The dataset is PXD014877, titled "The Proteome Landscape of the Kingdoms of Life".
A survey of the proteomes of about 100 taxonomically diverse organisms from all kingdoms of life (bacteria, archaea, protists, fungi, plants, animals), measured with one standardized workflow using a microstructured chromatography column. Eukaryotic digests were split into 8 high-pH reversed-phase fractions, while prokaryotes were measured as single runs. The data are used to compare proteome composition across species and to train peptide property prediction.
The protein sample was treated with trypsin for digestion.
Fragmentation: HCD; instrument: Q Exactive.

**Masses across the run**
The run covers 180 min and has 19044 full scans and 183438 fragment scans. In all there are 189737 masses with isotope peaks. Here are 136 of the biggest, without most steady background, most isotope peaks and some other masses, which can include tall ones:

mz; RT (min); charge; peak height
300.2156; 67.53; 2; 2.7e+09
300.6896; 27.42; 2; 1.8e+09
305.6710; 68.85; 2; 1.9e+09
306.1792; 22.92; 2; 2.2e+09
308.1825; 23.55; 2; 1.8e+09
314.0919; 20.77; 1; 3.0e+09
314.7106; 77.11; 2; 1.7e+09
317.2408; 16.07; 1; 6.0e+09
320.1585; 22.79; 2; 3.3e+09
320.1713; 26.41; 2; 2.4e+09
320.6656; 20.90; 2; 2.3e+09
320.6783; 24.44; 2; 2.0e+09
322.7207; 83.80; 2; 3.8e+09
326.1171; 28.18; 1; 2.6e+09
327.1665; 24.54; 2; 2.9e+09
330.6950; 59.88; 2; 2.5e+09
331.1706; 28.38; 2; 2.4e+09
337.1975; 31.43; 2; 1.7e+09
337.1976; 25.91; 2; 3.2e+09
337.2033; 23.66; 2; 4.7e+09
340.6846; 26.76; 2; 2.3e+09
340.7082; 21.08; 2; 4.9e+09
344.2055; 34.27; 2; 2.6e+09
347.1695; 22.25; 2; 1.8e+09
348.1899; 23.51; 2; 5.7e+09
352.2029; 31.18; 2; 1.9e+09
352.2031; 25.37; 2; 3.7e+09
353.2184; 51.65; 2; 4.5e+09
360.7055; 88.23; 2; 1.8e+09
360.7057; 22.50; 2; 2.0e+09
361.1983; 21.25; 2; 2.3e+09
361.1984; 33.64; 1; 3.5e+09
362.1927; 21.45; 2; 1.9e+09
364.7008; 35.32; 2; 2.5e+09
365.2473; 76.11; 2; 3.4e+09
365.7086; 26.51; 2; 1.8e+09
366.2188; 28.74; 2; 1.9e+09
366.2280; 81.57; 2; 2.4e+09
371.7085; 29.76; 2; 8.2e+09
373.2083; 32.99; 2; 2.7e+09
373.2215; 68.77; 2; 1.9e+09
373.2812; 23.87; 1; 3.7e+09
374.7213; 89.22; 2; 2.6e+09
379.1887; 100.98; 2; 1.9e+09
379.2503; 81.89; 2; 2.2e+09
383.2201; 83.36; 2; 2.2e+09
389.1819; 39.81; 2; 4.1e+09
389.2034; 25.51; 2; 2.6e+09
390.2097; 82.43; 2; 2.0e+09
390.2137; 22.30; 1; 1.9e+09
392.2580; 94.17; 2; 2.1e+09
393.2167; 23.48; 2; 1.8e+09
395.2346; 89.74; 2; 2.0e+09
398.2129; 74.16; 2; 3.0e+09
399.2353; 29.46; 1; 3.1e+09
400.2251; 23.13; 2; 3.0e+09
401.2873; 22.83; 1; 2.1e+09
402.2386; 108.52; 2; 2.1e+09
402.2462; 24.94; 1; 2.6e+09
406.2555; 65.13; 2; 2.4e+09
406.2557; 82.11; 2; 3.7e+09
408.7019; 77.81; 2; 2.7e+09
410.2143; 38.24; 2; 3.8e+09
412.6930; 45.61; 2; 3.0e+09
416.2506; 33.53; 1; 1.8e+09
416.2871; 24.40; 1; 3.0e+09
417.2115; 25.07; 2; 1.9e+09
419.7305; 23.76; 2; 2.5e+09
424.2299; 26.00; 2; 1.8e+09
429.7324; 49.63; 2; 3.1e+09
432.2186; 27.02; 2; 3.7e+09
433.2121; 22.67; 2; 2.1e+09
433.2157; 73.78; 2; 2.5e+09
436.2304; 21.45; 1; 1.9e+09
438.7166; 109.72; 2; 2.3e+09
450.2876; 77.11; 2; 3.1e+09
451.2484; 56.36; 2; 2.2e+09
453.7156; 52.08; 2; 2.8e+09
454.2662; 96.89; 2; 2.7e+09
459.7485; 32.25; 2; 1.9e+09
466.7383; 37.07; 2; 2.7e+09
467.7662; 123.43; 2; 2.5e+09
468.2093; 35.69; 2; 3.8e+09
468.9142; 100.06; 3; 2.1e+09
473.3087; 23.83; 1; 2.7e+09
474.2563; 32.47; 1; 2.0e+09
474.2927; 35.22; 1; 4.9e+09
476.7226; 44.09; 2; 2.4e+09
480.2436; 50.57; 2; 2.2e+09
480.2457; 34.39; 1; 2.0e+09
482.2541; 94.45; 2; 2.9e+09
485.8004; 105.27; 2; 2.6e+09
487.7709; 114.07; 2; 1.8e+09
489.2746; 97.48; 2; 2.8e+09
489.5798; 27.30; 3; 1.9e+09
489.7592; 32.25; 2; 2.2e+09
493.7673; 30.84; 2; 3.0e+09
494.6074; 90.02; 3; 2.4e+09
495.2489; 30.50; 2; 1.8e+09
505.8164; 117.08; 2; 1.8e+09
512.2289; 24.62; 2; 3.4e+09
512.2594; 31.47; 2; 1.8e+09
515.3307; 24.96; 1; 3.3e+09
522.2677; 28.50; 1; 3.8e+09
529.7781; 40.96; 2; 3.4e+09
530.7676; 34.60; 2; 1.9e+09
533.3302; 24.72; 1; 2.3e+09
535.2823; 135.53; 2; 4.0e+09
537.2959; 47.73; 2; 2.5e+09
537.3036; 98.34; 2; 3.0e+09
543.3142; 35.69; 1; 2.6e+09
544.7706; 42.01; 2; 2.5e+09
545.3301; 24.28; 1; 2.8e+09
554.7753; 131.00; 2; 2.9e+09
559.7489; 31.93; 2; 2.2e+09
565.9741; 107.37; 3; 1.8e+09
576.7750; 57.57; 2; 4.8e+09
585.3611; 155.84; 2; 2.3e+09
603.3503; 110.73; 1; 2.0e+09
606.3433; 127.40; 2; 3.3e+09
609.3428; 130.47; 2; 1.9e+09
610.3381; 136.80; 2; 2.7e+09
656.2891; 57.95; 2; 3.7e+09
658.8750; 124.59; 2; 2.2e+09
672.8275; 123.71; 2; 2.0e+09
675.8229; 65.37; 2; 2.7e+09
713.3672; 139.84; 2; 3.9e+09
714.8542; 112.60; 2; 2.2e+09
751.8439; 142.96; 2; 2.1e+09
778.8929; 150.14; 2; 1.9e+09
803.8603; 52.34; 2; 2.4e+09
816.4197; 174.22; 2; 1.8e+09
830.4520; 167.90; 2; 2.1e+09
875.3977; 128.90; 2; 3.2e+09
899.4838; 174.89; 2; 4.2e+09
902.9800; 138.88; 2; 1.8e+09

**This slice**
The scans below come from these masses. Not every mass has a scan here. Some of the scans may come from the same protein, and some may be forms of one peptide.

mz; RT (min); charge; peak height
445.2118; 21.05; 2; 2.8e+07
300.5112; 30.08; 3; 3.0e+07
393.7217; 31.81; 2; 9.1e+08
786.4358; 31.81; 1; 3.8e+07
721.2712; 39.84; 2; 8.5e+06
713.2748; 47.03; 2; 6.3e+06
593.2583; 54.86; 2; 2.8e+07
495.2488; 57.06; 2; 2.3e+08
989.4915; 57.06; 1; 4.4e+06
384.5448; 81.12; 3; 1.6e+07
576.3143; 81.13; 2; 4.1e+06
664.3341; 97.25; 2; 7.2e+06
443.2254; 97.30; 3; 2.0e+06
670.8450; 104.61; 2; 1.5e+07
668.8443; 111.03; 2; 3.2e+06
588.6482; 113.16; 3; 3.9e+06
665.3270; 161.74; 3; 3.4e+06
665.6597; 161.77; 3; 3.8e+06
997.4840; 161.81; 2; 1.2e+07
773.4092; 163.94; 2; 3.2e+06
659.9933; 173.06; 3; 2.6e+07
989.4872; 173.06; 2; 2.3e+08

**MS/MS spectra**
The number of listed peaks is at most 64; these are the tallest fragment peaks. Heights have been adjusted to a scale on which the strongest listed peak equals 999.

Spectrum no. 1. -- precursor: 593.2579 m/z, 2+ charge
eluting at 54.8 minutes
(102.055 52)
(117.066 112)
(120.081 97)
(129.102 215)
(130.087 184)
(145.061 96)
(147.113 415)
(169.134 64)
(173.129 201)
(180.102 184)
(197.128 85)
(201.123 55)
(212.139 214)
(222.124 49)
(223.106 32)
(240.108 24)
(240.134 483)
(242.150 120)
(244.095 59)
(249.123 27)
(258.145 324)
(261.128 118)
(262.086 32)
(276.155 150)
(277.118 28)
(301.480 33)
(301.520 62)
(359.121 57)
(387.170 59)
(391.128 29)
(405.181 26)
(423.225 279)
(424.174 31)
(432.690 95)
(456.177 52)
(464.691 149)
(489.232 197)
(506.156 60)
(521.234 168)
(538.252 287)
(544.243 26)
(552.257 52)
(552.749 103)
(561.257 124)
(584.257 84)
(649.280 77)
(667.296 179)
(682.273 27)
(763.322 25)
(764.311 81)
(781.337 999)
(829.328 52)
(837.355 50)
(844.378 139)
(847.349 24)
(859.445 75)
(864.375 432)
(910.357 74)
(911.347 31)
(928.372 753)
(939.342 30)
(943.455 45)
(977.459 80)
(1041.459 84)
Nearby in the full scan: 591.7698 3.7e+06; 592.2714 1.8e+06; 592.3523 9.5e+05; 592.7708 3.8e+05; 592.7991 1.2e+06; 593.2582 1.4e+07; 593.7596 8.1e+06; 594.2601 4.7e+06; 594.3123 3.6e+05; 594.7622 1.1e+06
Shortlist: {"GSLM[Oxidation]NEDFEK": "secure"}
Marked peaks: 102.055 immonium E, 117.066 a2, 120.081 immonium F, 129.102 y1-H2O, 130.087 y1-NH3, 145.061 b2, 147.113 y1, 173.129 int SL-CO, 201.123 int SL, 240.134 b3-H2O, 244.095 int NE, 249.123 int FE-CO, 258.145 b3, 261.128 int LM[Oxidation], 262.086 int M[Oxidation]N, 276.155 y2, 277.118 int FE, 359.121 int NED, 387.170 b4-H2O, 391.128 int M[Oxidation]NE, 405.181 b4, 423.225 y3, 432.690 y7-CH4SO++, 456.177 y7-NH3++, 464.691 y7++, 489.232 y8-CH4SO++, 506.156 int M[Oxidation]NED, 521.234 y8++, 538.252 y4, 561.257 p-CH4SO++, 584.257 p-H2O++, 649.280 y5-H2O, 667.296 y5, 763.322 y6-H2O, 764.311 y6-NH3, 781.337 y6, 864.375 y7-CH4SO, 910.357 b8, 911.347 y7-NH3, 928.372 y7, 977.459 y8-CH4SO, 1041.459 y8

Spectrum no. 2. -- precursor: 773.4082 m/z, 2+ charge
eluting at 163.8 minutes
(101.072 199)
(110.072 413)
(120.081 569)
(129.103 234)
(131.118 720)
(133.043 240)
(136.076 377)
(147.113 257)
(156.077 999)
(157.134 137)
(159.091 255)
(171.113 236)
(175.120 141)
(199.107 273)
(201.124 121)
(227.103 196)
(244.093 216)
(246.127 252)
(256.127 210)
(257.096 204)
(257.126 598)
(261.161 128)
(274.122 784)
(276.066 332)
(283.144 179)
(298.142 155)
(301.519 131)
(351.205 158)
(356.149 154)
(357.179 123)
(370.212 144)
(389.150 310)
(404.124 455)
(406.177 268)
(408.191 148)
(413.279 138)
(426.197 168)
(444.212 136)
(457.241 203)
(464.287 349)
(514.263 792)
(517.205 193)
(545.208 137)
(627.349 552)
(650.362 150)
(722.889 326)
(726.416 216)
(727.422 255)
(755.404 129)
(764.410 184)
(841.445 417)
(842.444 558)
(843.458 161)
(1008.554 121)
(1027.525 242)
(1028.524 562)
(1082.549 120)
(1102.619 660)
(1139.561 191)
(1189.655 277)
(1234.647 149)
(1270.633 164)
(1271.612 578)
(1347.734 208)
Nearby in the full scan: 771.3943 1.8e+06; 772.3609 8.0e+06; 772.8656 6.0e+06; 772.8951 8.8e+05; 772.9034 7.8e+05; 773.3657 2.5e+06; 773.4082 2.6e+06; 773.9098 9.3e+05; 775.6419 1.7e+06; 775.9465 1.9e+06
Shortlist: {"TPGTSPELLADIGFK": "secure"}
Marked peaks: 120.081 immonium F, 129.103 y1-H2O, 147.113 y1, 171.113 a2, 199.107 b2, 256.127 b3, 351.205 y3, 357.179 b4, 426.197 b5-H2O, 444.212 b5, 464.287 y4, 650.362 y6, 722.889 y14++, 764.410 p-H2O++, 1082.549 b11, 1102.619 y10, 1189.655 y11, 1234.647 b13-H2O, 1347.734 y13

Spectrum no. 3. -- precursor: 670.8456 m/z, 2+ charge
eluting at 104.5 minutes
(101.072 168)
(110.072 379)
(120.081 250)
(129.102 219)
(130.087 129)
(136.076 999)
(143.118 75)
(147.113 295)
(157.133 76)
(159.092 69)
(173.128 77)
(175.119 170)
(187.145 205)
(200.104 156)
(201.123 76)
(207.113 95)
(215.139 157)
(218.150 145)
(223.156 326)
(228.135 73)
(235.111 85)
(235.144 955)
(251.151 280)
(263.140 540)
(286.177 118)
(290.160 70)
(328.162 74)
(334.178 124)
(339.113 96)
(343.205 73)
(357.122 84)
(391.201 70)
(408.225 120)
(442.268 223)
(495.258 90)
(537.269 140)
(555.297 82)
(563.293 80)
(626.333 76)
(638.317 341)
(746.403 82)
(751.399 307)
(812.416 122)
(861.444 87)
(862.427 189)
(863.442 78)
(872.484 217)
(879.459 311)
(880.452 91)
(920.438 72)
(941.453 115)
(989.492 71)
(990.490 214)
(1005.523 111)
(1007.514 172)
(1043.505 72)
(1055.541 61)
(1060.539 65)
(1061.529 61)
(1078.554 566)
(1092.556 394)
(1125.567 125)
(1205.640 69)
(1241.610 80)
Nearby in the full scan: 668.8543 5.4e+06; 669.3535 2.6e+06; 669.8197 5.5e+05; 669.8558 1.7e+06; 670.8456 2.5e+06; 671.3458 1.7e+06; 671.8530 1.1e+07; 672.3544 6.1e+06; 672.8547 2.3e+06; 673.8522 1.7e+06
Shortlist: {"VYAQQLTEW[Trp->Kynurenin]AK": "probable"}
Marked peaks: 101.072 immonium Q, 129.102 y1-H2O, 130.087 y1-NH3, 136.076 immonium Y, 147.113 y1, 159.092 immonium W, 187.145 int LT-CO, 200.104 int AQ, 201.123 y2-NH3, 215.139 int LT, 218.150 y2, 235.144 a2, 263.140 b2, 328.162 int AQQ, 334.178 b3, 391.201 y3-NH3, 408.225 y3, 495.258 y8-H2O++, 537.269 y4, 638.317 y5, 751.399 y6, 861.444 y7-H2O, 862.427 y7-NH3, 879.459 y7, 990.490 y8-NH3, 1007.514 y8, 1060.539 y9-H2O, 1061.529 y9-NH3, 1078.554 y9, 1241.610 y10

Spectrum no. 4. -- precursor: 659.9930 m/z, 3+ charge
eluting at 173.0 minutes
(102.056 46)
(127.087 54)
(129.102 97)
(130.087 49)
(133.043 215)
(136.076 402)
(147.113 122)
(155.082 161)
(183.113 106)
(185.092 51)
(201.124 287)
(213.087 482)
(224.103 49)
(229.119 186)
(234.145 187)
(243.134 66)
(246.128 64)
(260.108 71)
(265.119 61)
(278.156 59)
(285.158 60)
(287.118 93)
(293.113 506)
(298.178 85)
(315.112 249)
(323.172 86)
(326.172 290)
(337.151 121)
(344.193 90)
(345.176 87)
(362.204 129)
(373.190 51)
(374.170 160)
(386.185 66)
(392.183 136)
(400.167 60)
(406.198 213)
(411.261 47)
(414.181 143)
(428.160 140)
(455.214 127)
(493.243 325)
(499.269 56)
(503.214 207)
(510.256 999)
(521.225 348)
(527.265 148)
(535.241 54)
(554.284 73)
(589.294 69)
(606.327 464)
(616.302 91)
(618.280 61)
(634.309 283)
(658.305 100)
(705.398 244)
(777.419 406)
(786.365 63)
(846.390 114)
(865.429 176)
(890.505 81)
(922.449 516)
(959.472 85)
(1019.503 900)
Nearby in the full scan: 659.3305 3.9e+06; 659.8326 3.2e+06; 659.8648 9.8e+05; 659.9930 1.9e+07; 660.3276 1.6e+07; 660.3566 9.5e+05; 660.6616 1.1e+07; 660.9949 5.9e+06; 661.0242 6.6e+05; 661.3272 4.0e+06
Shortlist: {"EVYELPDIPGC[Carbamidomethyl]VLMQSK": "secure"}
Marked peaks: 102.056 a1, 127.087 int PG-CO, 129.102 y1-H2O, 130.087 y1-NH3, 133.043 immonium C(cam), 136.076 immonium Y, 147.113 y1, 155.082 int PG, 185.092 int PD-CO, 201.124 a2, 213.087 int PD, 229.119 b2, 234.145 y2, 243.134 int EL, 260.108 int C[Carbamidomethyl]V, 265.119 int YE-CO, 293.113 int YE, 315.112 int PGC[Carbamidomethyl], 326.172 int LPD, 344.193 y3-H2O, 345.176 y3-NH3, 362.204 y3, 373.190 int C[Carbamidomethyl]VL, 374.170 b3-H2O, 392.183 b3, 406.198 int YEL, 414.181 int PGC[Carbamidomethyl]V, 455.214 int ELPD, 493.243 y4, 503.214 b4-H2O, 510.256 y9++, 521.225 b4, 527.265 int PGC[Carbamidomethyl]VL, 606.327 y5, 616.302 b5-H2O, 634.309 b5, 658.305 int PGC[Carbamidomethyl]VLM, 705.398 y6, 846.390 b7, 865.429 y7, 922.449 y8, 959.472 b8, 1019.503 y9

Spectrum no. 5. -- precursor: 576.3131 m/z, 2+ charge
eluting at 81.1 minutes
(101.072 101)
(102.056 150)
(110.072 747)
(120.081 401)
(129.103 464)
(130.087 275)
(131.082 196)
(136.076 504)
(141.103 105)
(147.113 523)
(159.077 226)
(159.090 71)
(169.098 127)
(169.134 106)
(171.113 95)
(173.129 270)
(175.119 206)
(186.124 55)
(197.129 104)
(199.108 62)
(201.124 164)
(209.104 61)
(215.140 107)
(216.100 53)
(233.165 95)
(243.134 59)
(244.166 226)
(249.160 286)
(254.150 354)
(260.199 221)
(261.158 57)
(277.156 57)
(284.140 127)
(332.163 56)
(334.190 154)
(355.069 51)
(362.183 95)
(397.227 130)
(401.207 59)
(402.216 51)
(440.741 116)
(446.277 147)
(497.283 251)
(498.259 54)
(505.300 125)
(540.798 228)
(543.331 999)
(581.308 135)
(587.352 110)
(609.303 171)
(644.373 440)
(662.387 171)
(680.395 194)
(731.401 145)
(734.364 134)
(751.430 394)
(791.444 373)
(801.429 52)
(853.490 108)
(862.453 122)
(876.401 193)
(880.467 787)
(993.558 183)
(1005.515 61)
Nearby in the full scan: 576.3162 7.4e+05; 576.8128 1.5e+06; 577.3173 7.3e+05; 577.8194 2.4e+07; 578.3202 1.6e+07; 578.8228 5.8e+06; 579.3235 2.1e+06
Shortlist: {"ASIEAHPWLK": "secure"}
Marked peaks: 102.056 immonium E, 110.072 immonium H, 129.103 y1-H2O, 130.087 y1-NH3, 131.082 a2, 147.113 y1, 159.077 b2, 159.090 immonium W, 173.129 int SI-CO, 201.124 int SI, 209.104 int AH, 215.140 int IE-CO, 243.134 int IE, 244.166 a3, 254.150 b3-H2O, 260.199 y2, 284.140 int PW, 397.227 int PWL, 401.207 b4, 440.741 y7++, 446.277 y3, 497.283 y8++, 540.798 y9++, 543.331 y4, 581.308 a6, 609.303 b6, 680.395 y5, 751.430 y6, 862.453 y7-H2O, 880.467 y7, 993.558 y8, 1005.515 b9

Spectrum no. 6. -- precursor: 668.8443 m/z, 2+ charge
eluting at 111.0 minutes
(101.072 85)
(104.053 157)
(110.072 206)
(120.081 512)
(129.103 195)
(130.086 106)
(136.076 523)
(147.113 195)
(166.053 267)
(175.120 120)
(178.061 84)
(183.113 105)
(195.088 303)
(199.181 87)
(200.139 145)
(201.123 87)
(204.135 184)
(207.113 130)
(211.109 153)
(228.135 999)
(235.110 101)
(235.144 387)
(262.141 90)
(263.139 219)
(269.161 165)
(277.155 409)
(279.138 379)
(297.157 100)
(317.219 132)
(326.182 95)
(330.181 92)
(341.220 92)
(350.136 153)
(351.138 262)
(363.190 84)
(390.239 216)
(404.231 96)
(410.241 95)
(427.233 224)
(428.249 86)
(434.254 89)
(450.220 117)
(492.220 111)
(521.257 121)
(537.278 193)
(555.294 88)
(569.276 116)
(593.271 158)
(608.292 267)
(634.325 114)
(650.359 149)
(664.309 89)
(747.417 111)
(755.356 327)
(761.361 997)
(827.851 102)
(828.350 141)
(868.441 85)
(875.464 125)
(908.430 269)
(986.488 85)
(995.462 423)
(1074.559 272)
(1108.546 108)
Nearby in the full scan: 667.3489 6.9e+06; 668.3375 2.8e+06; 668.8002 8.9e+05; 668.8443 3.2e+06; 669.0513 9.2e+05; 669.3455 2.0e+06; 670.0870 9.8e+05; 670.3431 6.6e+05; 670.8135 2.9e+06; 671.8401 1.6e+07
Shortlist: {"LNISFPATGC[Carbamidomethyl]QK isolated at M+1": "probable", "VYAQQLTEWAK": "outside chance"}
Marked peaks under the best match: 101.072 immonium Q, 120.081 immonium F, 129.103 y1-H2O, 130.086 y1-NH3, 147.113 y1, 200.139 a2, 211.109 b2-NH3, 228.135 b2, 341.220 b3, 410.241 b4-H2O, 428.249 b4, 492.220 y4, 593.271 y5, 664.309 y6, 761.361 y7, 908.430 y8, 995.462 y9, 1108.546 y10
Probably co-isolated: GHSGAVM[Oxidation]ELHYNTDGSMLFSASTDK (4+, m/z 668.55): 195.088 b2, 262.141 y2, 363.190 y3, 450.220 y4, 521.257 y5, 608.292 y6, 755.356 y7, 868.441 y8

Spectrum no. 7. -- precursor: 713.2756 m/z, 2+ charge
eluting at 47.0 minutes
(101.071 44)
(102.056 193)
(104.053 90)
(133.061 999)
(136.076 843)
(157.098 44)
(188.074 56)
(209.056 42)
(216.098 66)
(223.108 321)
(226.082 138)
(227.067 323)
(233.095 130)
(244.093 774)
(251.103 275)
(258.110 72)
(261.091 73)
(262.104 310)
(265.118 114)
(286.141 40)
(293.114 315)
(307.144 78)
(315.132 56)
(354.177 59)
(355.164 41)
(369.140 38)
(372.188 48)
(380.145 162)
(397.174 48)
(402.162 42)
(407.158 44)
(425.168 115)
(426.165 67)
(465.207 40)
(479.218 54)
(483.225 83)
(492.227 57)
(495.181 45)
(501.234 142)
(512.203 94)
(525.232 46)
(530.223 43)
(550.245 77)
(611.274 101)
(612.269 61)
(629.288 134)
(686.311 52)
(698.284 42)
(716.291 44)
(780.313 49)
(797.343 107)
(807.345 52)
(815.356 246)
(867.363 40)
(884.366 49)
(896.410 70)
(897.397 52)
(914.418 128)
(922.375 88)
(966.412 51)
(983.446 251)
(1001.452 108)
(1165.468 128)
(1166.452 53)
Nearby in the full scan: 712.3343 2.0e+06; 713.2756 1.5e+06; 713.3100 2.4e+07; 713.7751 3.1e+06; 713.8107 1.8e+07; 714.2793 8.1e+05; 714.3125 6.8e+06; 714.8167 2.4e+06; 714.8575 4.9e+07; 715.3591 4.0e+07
Shortlist: {"MENEDEQGWC[Carbamidomethyl]K": "probable"}
Marked peaks: 101.071 immonium Q, 102.056 immonium E, 104.053 immonium M, 233.095 a2, 261.091 b2, 307.144 y2, 550.245 y4, 807.345 y6, 922.375 y7, 1165.468 y9

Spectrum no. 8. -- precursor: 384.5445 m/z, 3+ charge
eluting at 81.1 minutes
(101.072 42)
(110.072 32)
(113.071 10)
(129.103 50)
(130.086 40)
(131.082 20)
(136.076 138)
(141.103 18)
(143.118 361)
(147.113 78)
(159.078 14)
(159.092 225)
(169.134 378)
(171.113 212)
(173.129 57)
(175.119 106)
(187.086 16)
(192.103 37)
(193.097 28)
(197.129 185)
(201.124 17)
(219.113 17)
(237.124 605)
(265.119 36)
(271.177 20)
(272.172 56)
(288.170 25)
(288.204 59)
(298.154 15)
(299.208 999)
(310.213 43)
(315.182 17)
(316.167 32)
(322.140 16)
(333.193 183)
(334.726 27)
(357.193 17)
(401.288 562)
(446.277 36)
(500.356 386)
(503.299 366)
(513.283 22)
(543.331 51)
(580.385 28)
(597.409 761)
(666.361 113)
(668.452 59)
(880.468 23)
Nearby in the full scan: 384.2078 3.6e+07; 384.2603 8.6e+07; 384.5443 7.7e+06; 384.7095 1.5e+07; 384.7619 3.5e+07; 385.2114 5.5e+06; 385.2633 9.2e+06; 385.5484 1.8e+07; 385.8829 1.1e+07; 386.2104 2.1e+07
The same neutral mass as scan 5, at another charge and at about the same time. The peaks in common include that scan's b2, y1, y3, y4 and y7.
Shortlist: {"ASIEAHPWLK": "uncertain", "ASIEAHPLWK": "outside chance"}
Marked peaks under the best match: 110.072 immonium H, 129.103 y1-H2O, 130.086 y1-NH3, 131.082 a2, 147.113 y1, 159.078 b2, 159.092 immonium W, 272.172 y4++, 446.277 y3, 543.331 y4, 880.468 y7

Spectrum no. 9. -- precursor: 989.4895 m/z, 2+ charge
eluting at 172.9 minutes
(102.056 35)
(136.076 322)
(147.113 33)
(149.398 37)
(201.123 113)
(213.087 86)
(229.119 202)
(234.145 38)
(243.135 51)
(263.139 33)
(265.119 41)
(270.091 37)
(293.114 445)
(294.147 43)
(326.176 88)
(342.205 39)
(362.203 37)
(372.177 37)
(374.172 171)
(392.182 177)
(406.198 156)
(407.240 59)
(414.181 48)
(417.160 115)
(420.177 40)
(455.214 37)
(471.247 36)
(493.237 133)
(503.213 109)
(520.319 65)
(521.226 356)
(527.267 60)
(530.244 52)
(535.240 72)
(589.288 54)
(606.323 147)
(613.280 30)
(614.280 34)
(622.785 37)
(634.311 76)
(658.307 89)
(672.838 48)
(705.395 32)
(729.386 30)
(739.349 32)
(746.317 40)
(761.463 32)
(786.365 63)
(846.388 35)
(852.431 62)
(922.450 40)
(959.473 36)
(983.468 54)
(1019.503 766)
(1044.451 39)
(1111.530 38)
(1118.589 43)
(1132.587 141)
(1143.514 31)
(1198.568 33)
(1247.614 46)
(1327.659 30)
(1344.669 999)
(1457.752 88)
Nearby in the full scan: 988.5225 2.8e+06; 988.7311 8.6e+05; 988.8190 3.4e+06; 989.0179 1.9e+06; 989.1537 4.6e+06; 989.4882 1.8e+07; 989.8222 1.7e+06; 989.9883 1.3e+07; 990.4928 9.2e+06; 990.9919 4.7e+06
The same neutral mass as scan 4, in a different charge state and at about the same time. The peaks in common include scan 4's b8, y1, y2, y3, y5, y6, y8 and y9.
Shortlist: {"EVYELPDIPGC[Carbamidomethyl]VLMQSK": "secure"}
Marked peaks: 102.056 a1, 136.076 immonium Y, 147.113 y1, 201.123 a2, 213.087 int PD, 229.119 b2, 234.145 y2, 243.135 int EL, 263.139 int VY, 265.119 int YE-CO, 293.114 int YE, 362.203 y3, 374.172 b3-H2O, 392.182 b3, 406.198 int YEL, 414.181 int PGC[Carbamidomethyl]V, 455.214 int ELPD, 503.213 b4-H2O, 521.226 b4, 527.267 int PGC[Carbamidomethyl]VL, 606.323 y5, 634.311 b5, 658.307 int PGC[Carbamidomethyl]VLM, 672.838 y12++, 705.395 y6, 729.386 y13++, 846.388 b7, 922.450 y8, 959.473 b8, 1019.503 y9, 1132.587 y10, 1247.614 y11, 1344.669 y12, 1457.752 y13

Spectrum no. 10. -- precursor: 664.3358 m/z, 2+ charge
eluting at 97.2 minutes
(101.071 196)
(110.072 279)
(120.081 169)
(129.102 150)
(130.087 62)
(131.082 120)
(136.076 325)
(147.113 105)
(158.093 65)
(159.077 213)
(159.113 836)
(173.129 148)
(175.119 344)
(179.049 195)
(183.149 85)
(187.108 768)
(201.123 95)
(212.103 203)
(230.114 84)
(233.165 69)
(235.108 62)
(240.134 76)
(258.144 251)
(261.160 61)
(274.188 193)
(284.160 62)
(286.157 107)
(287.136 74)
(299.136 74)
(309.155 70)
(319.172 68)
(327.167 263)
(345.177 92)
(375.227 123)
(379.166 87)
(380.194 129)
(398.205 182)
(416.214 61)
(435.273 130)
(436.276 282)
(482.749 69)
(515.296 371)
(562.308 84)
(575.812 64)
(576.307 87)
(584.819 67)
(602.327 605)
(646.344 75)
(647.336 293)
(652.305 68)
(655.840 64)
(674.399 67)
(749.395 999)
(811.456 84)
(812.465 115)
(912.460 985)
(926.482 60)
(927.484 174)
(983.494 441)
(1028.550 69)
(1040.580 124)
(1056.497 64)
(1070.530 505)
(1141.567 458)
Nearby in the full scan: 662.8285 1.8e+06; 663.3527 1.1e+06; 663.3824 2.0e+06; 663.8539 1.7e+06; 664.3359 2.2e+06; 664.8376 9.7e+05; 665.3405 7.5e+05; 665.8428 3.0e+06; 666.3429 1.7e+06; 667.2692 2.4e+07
Shortlist: {"SVASAYFSPVSGR": "secure"}
Marked peaks: 120.081 immonium F, 136.076 immonium Y, 158.093 y1-NH3, 159.113 a2, 175.119 y1, 187.108 b2, 212.103 int ASA-H2O, 230.114 int ASA, 235.108 int AY, 240.134 b3-H2O, 258.144 b3, 284.160 int SPV, 319.172 y3, 327.167 b4-H2O, 345.177 b4, 398.205 b5-H2O, 416.214 b5, 515.296 y5, 602.327 y6, 749.395 y7, 912.460 y8, 983.494 y9, 1070.530 y10, 1141.567 y11
Probably co-isolated: SAQLDHIWVTR (2+, m/z 663.35): 159.077 b2, 287.136 b3, 652.305 b6, 674.399 y5, 811.456 y6, 926.482 y7

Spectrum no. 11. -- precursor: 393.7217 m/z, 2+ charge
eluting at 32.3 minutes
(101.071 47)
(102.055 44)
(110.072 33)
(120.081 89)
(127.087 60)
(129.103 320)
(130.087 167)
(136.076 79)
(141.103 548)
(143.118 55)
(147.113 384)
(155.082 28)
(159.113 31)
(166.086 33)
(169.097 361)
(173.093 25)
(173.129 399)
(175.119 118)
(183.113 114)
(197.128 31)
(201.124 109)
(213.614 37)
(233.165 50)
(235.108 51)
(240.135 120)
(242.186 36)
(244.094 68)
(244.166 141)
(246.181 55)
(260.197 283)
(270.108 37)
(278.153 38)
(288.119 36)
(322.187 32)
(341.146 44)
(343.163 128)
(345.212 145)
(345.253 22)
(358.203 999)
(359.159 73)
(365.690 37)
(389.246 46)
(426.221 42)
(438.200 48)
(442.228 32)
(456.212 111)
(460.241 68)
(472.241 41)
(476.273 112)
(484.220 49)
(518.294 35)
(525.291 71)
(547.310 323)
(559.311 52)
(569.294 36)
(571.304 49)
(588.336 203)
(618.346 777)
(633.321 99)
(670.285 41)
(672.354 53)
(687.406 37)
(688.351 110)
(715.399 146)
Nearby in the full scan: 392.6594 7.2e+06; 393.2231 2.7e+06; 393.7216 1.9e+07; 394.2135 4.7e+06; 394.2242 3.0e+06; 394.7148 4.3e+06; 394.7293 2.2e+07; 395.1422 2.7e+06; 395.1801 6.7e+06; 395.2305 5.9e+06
Shortlist: {"APAASELK": "secure"}
Marked peaks: 102.055 immonium E, 129.103 y1-H2O, 130.087 y1-NH3, 141.103 a2, 147.113 y1, 169.097 b2, 240.135 b3, 242.186 y2-H2O, 260.197 y2, 270.108 int ASE-H2O, 288.119 int ASE, 358.203 y7++, 359.159 int AASE, 456.212 int PAASE, 476.273 y4, 547.310 y5, 569.294 int PAASEL, 618.346 y6, 715.399 y7

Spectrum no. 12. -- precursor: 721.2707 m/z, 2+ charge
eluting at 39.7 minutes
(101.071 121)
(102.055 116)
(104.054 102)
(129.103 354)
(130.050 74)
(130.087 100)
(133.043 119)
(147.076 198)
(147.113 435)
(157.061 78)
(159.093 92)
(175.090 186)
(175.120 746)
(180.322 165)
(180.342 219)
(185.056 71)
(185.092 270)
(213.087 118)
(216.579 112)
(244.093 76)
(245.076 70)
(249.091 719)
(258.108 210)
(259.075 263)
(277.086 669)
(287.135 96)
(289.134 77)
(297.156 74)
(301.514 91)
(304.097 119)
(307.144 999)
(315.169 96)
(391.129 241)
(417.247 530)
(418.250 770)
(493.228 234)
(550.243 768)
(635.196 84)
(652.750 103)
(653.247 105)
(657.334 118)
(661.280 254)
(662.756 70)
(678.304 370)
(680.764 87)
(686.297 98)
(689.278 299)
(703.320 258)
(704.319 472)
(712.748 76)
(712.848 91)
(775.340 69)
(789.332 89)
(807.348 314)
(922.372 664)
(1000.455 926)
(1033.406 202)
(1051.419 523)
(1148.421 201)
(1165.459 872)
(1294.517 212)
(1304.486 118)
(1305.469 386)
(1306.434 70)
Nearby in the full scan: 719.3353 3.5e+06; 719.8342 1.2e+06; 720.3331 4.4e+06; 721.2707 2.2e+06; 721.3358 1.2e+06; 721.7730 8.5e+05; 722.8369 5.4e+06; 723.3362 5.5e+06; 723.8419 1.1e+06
Relative to scan 7, this peptide measures about 15.99 Da heavier. The peaks in common include scan 7's y2, y4, y6, y7 and y9. Moved by the same mass: that scan's b2 to 277.086.
Shortlist: {"M[Oxidation]ENEDEQGWC[Carbamidomethyl]K": "secure"}
Marked peaks: 101.071 immonium Q, 102.055 immonium E, 104.054 immonium M, 129.103 y1-H2O, 130.087 y1-NH3, 133.043 immonium C(cam), 147.113 y1, 159.093 immonium W, 213.087 b2-CH4SO, 244.093 int EN, 245.076 int ED, 249.091 a2, 258.108 int EQ, 259.075 b2-H2O, 277.086 b2, 289.134 y2-H2O, 307.144 y2, 391.129 b3, 493.228 y3, 550.243 y4, 635.196 b5, 661.280 y5-NH3, 678.304 y5, 689.278 p-CH4SO++, 789.332 y6-H2O, 807.348 y6, 922.372 y7, 1033.406 y8-H2O, 1051.419 y8, 1148.421 y9-NH3, 1165.459 y9

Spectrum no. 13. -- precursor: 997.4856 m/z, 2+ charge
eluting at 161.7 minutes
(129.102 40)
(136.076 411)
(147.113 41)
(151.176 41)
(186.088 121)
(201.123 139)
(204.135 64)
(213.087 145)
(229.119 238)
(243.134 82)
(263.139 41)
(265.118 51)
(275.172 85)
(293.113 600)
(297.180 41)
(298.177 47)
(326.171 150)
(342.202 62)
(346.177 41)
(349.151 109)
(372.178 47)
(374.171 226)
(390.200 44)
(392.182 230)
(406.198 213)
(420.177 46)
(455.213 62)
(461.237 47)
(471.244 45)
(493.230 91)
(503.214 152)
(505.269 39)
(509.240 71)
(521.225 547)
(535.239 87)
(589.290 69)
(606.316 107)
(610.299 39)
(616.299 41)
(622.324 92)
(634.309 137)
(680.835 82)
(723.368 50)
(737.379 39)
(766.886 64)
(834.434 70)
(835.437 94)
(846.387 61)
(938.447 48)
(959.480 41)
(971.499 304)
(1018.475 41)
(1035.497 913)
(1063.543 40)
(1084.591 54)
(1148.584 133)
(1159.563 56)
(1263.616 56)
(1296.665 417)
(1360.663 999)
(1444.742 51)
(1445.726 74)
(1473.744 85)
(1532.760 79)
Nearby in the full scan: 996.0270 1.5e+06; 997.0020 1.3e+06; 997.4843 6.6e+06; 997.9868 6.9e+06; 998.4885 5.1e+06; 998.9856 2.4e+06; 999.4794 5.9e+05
Compared with scan 9, the neutral mass is about 15.99 Da heavier. Recurring here: scan 9's b2, b3, b4, b5, b7, b8 and y1. Shifted by that mass: that scan's y5 to 622.324, y8 to 938.447, y9 to 1035.497, y10 to 1148.584, y11 to 1263.616.
Shortlist: {"EVYELPDIPGC[Carbamidomethyl]VLM[Oxidation]QSK": "secure"}
Marked peaks: 129.102 y1-H2O, 136.076 immonium Y, 147.113 y1, 201.123 a2, 213.087 int PD, 229.119 b2, 243.134 int EL, 263.139 int VY, 265.118 int YE-CO, 293.113 int YE, 326.171 int LPD, 374.171 b3-H2O, 392.182 b3, 406.198 int YEL, 455.213 int ELPD, 493.230 a4, 503.214 b4-H2O, 505.269 int VYEL, 509.240 y4, 521.225 b4, 606.316 a5, 616.299 b5-H2O, 622.324 y5, 634.309 b5, 680.835 y12++, 737.379 y13++, 846.387 b7, 938.447 y8, 959.480 b8, 971.499 y9-CH4SO, 1018.475 y9-NH3, 1035.497 y9, 1084.591 y10-CH4SO, 1148.584 y10, 1263.616 y11, 1296.665 y12-CH4SO, 1360.663 y12, 1473.744 y13

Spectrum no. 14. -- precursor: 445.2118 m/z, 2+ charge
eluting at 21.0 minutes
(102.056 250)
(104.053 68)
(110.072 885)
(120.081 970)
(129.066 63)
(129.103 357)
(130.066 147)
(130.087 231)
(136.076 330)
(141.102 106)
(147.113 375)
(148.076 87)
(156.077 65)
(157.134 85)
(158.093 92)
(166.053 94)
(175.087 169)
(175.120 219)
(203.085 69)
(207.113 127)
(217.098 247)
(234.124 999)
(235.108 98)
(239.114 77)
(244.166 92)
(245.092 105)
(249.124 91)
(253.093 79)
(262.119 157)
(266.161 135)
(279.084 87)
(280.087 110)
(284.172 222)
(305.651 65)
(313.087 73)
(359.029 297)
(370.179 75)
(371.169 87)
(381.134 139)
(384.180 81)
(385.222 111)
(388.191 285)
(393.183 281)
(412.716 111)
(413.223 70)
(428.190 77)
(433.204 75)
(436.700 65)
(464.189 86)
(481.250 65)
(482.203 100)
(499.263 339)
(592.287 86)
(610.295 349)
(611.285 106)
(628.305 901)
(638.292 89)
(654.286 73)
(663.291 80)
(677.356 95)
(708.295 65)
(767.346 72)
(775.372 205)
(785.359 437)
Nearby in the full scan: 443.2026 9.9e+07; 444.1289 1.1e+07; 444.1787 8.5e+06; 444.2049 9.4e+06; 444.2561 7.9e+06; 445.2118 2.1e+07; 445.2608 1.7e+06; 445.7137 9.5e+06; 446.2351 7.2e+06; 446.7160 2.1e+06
Shortlist: {"NFENTHK": "secure"}
Marked peaks: 102.056 immonium E, 110.072 immonium H, 120.081 immonium F, 129.103 y1-H2O, 130.087 y1-NH3, 147.113 y1, 234.124 a2, 239.114 int TH, 245.092 b2-NH3, 262.119 b2, 266.161 y2-H2O, 284.172 y2, 305.651 y5-H2O++, 385.222 y3, 388.191 y6++, 436.700 p-NH3++, 481.250 y4-H2O, 482.203 int ENTH, 499.263 y4, 610.295 y5-H2O, 611.285 y5-NH3, 628.305 y5, 775.372 y6

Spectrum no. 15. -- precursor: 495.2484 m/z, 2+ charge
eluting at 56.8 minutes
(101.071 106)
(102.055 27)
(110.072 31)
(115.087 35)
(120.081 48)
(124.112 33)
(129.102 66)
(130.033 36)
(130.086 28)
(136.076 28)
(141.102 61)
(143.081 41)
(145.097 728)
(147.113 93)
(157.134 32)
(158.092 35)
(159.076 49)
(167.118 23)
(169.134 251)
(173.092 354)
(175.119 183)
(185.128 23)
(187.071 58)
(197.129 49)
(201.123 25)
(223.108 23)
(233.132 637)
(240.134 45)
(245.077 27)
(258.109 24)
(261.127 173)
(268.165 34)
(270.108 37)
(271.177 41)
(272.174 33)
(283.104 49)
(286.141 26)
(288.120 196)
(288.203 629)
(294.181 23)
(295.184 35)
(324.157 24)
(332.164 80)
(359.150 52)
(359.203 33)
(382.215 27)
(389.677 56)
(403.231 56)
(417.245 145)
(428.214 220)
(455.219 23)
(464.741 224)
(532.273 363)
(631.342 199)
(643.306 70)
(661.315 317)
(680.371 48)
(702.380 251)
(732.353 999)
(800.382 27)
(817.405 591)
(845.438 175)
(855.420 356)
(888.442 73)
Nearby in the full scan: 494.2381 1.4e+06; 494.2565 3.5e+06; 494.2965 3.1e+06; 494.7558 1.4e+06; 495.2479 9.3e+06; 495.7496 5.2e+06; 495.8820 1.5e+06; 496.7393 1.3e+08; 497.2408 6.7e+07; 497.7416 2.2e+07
Shortlist: {"TADAVEDLR": "secure"}
Marked peaks: 102.055 immonium E, 145.097 a2, 158.092 y1-NH3, 159.076 int AD-CO, 173.092 b2, 175.119 y1, 187.071 int AD, 245.077 int ED, 258.109 int ADA, 270.108 b3-H2O, 271.177 y2-NH3, 286.141 int DAV, 288.120 b3, 288.203 y2, 403.231 y3, 532.273 y4, 631.342 y5, 702.380 y6, 800.382 y7-NH3, 817.405 y7, 888.442 y8

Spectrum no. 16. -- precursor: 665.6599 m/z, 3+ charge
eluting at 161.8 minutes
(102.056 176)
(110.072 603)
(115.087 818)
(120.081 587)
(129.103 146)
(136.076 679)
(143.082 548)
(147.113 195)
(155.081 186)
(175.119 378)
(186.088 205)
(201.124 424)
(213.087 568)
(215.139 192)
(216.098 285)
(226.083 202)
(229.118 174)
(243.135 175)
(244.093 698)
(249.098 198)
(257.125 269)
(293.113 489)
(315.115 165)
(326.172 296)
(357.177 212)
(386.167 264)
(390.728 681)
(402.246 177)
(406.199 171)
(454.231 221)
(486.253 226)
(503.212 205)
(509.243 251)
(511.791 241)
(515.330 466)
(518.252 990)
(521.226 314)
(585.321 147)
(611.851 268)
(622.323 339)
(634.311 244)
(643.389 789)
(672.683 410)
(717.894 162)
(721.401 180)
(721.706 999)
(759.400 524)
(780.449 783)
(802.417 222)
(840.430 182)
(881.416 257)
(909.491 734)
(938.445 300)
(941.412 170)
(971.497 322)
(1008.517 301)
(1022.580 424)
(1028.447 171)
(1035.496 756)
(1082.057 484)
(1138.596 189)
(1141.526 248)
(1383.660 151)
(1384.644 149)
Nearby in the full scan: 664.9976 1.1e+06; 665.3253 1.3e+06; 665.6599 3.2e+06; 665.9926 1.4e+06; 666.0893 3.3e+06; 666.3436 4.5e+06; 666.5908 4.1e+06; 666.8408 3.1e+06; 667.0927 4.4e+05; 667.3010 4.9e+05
Shortlist: {"EVYELPDIPGC[Carbamidomethyl]VLM[Oxidation]QSK isolated at M+1": "secure"}
Marked peaks: 102.056 a1, 129.103 y1-H2O, 136.076 immonium Y, 147.113 y1, 201.124 a2, 229.118 b2, 315.115 int PGC[Carbamidomethyl], 326.172 int LPD, 406.199 int YEL, 486.253 y9-CH4SO++, 503.212 b4-H2O, 509.243 y4, 518.252 y9++, 521.226 b4, 622.323 y5, 634.311 b5, 721.401 y6, 881.416 y7, 938.445 y8, 971.497 y9-CH4SO, 1035.496 y9

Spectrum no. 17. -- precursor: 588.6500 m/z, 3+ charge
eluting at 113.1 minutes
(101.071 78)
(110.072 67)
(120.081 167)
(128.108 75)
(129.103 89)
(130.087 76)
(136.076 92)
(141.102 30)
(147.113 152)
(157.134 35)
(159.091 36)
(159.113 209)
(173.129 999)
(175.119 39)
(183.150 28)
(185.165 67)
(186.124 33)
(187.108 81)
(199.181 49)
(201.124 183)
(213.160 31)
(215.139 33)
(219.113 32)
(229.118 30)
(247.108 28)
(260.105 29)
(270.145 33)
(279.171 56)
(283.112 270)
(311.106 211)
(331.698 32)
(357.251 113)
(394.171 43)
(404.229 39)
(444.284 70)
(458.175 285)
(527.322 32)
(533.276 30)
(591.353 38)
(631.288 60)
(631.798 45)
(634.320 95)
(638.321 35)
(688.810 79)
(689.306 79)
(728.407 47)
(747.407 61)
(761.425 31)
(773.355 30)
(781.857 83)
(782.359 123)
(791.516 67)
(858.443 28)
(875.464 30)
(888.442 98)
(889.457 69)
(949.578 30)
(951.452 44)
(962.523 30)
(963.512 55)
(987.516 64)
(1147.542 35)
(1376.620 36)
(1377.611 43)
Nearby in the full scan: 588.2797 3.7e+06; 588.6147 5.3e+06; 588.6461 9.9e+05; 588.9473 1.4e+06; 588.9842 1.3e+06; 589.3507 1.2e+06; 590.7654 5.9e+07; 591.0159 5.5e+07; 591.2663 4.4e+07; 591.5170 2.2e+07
Shortlist: {"[Carbamidomethyl]-IEKVYAQQLTEWAK": "outside chance", "IEK[Carbamidomethyl]VYAQQLTEWAK": "outside chance"}
Marked peaks under the best match: 101.071 immonium Q, 129.103 y1-H2O, 130.087 y1-NH3, 136.076 immonium Y, 147.113 y1, 159.091 immonium W, 201.124 y2-NH3, 404.229 y3, 527.322 b4, 533.276 y4, 634.320 y5, 747.407 y6, 761.425 b6, 858.443 y7-NH3, 875.464 y7

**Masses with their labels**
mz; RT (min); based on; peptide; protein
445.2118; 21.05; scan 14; NFENTHK; Uncharacterized protein (Q5F3W8)
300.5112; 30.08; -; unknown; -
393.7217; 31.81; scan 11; APAASELK; AIRC
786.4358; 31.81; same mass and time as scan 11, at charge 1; APAASELK; AIRC
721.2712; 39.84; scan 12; M[Oxidation]ENEDEQGWC[Carbamidomethyl]K; PACSIN2
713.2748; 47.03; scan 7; MENEDEQGWC[Carbamidomethyl]K; PACSIN2
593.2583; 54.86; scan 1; GSLM[Oxidation]NEDFEK; PACSIN2
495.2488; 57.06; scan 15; TADAVEDLR; PACSIN2
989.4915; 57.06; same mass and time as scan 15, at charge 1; TADAVEDLR; PACSIN2
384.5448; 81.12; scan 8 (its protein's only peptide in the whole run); ASIEAHPWLK (uncertain); KMT5A, if the peptide is right (rests on one peptide)
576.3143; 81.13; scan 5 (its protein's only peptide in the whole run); ASIEAHPWLK; KMT5A (rests on one peptide)
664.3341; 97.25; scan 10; SVASAYFSPVSGR; WDR76
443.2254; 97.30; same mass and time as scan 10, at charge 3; SVASAYFSPVSGR; WDR76
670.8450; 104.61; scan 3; VYAQQLTEW[Trp->Kynurenin]AK; PACSIN2
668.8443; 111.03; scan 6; LNISFPATGC[Carbamidomethyl]QK isolated at M+1; RPS6
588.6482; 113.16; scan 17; [Carbamidomethyl]-IEKVYAQQLTEWAK (only a guess); PACSIN2, if the peptide is right
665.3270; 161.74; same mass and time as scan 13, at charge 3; EVYELPDIPGC[Carbamidomethyl]VLM[Oxidation]QSK; AIRC
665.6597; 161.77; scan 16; EVYELPDIPGC[Carbamidomethyl]VLM[Oxidation]QSK isolated at M+1; AIRC
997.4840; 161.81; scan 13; EVYELPDIPGC[Carbamidomethyl]VLM[Oxidation]QSK; AIRC
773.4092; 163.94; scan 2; TPGTSPELLADIGFK; WDR76
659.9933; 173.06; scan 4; EVYELPDIPGC[Carbamidomethyl]VLMQSK; AIRC
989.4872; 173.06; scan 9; EVYELPDIPGC[Carbamidomethyl]VLMQSK; AIRC

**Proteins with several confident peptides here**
- Scans 1, 3, 7, 12 and 15: 4 peptides of Protein kinase C and casein kinase substrate in neurons protein 2 (PACSIN2, O13154). These scans cover residues 54-64, 102-111, 276-284 and 418-428 of its 448 residues. Scan 17 may belong here too.
- Scans 2 and 10: 2 peptides of WD repeat-containing protein 76 (WDR76, A0A8V0YP32). These scans cover residues 389-403 and 451-463 of its 577 residues.
- Scans 4, 9, 11, 13 and 16: 2 peptides of Multifunctional protein ADE2 (AIRC, P38024). These scans cover residues 2-9 and 21-37 of its 426 residues.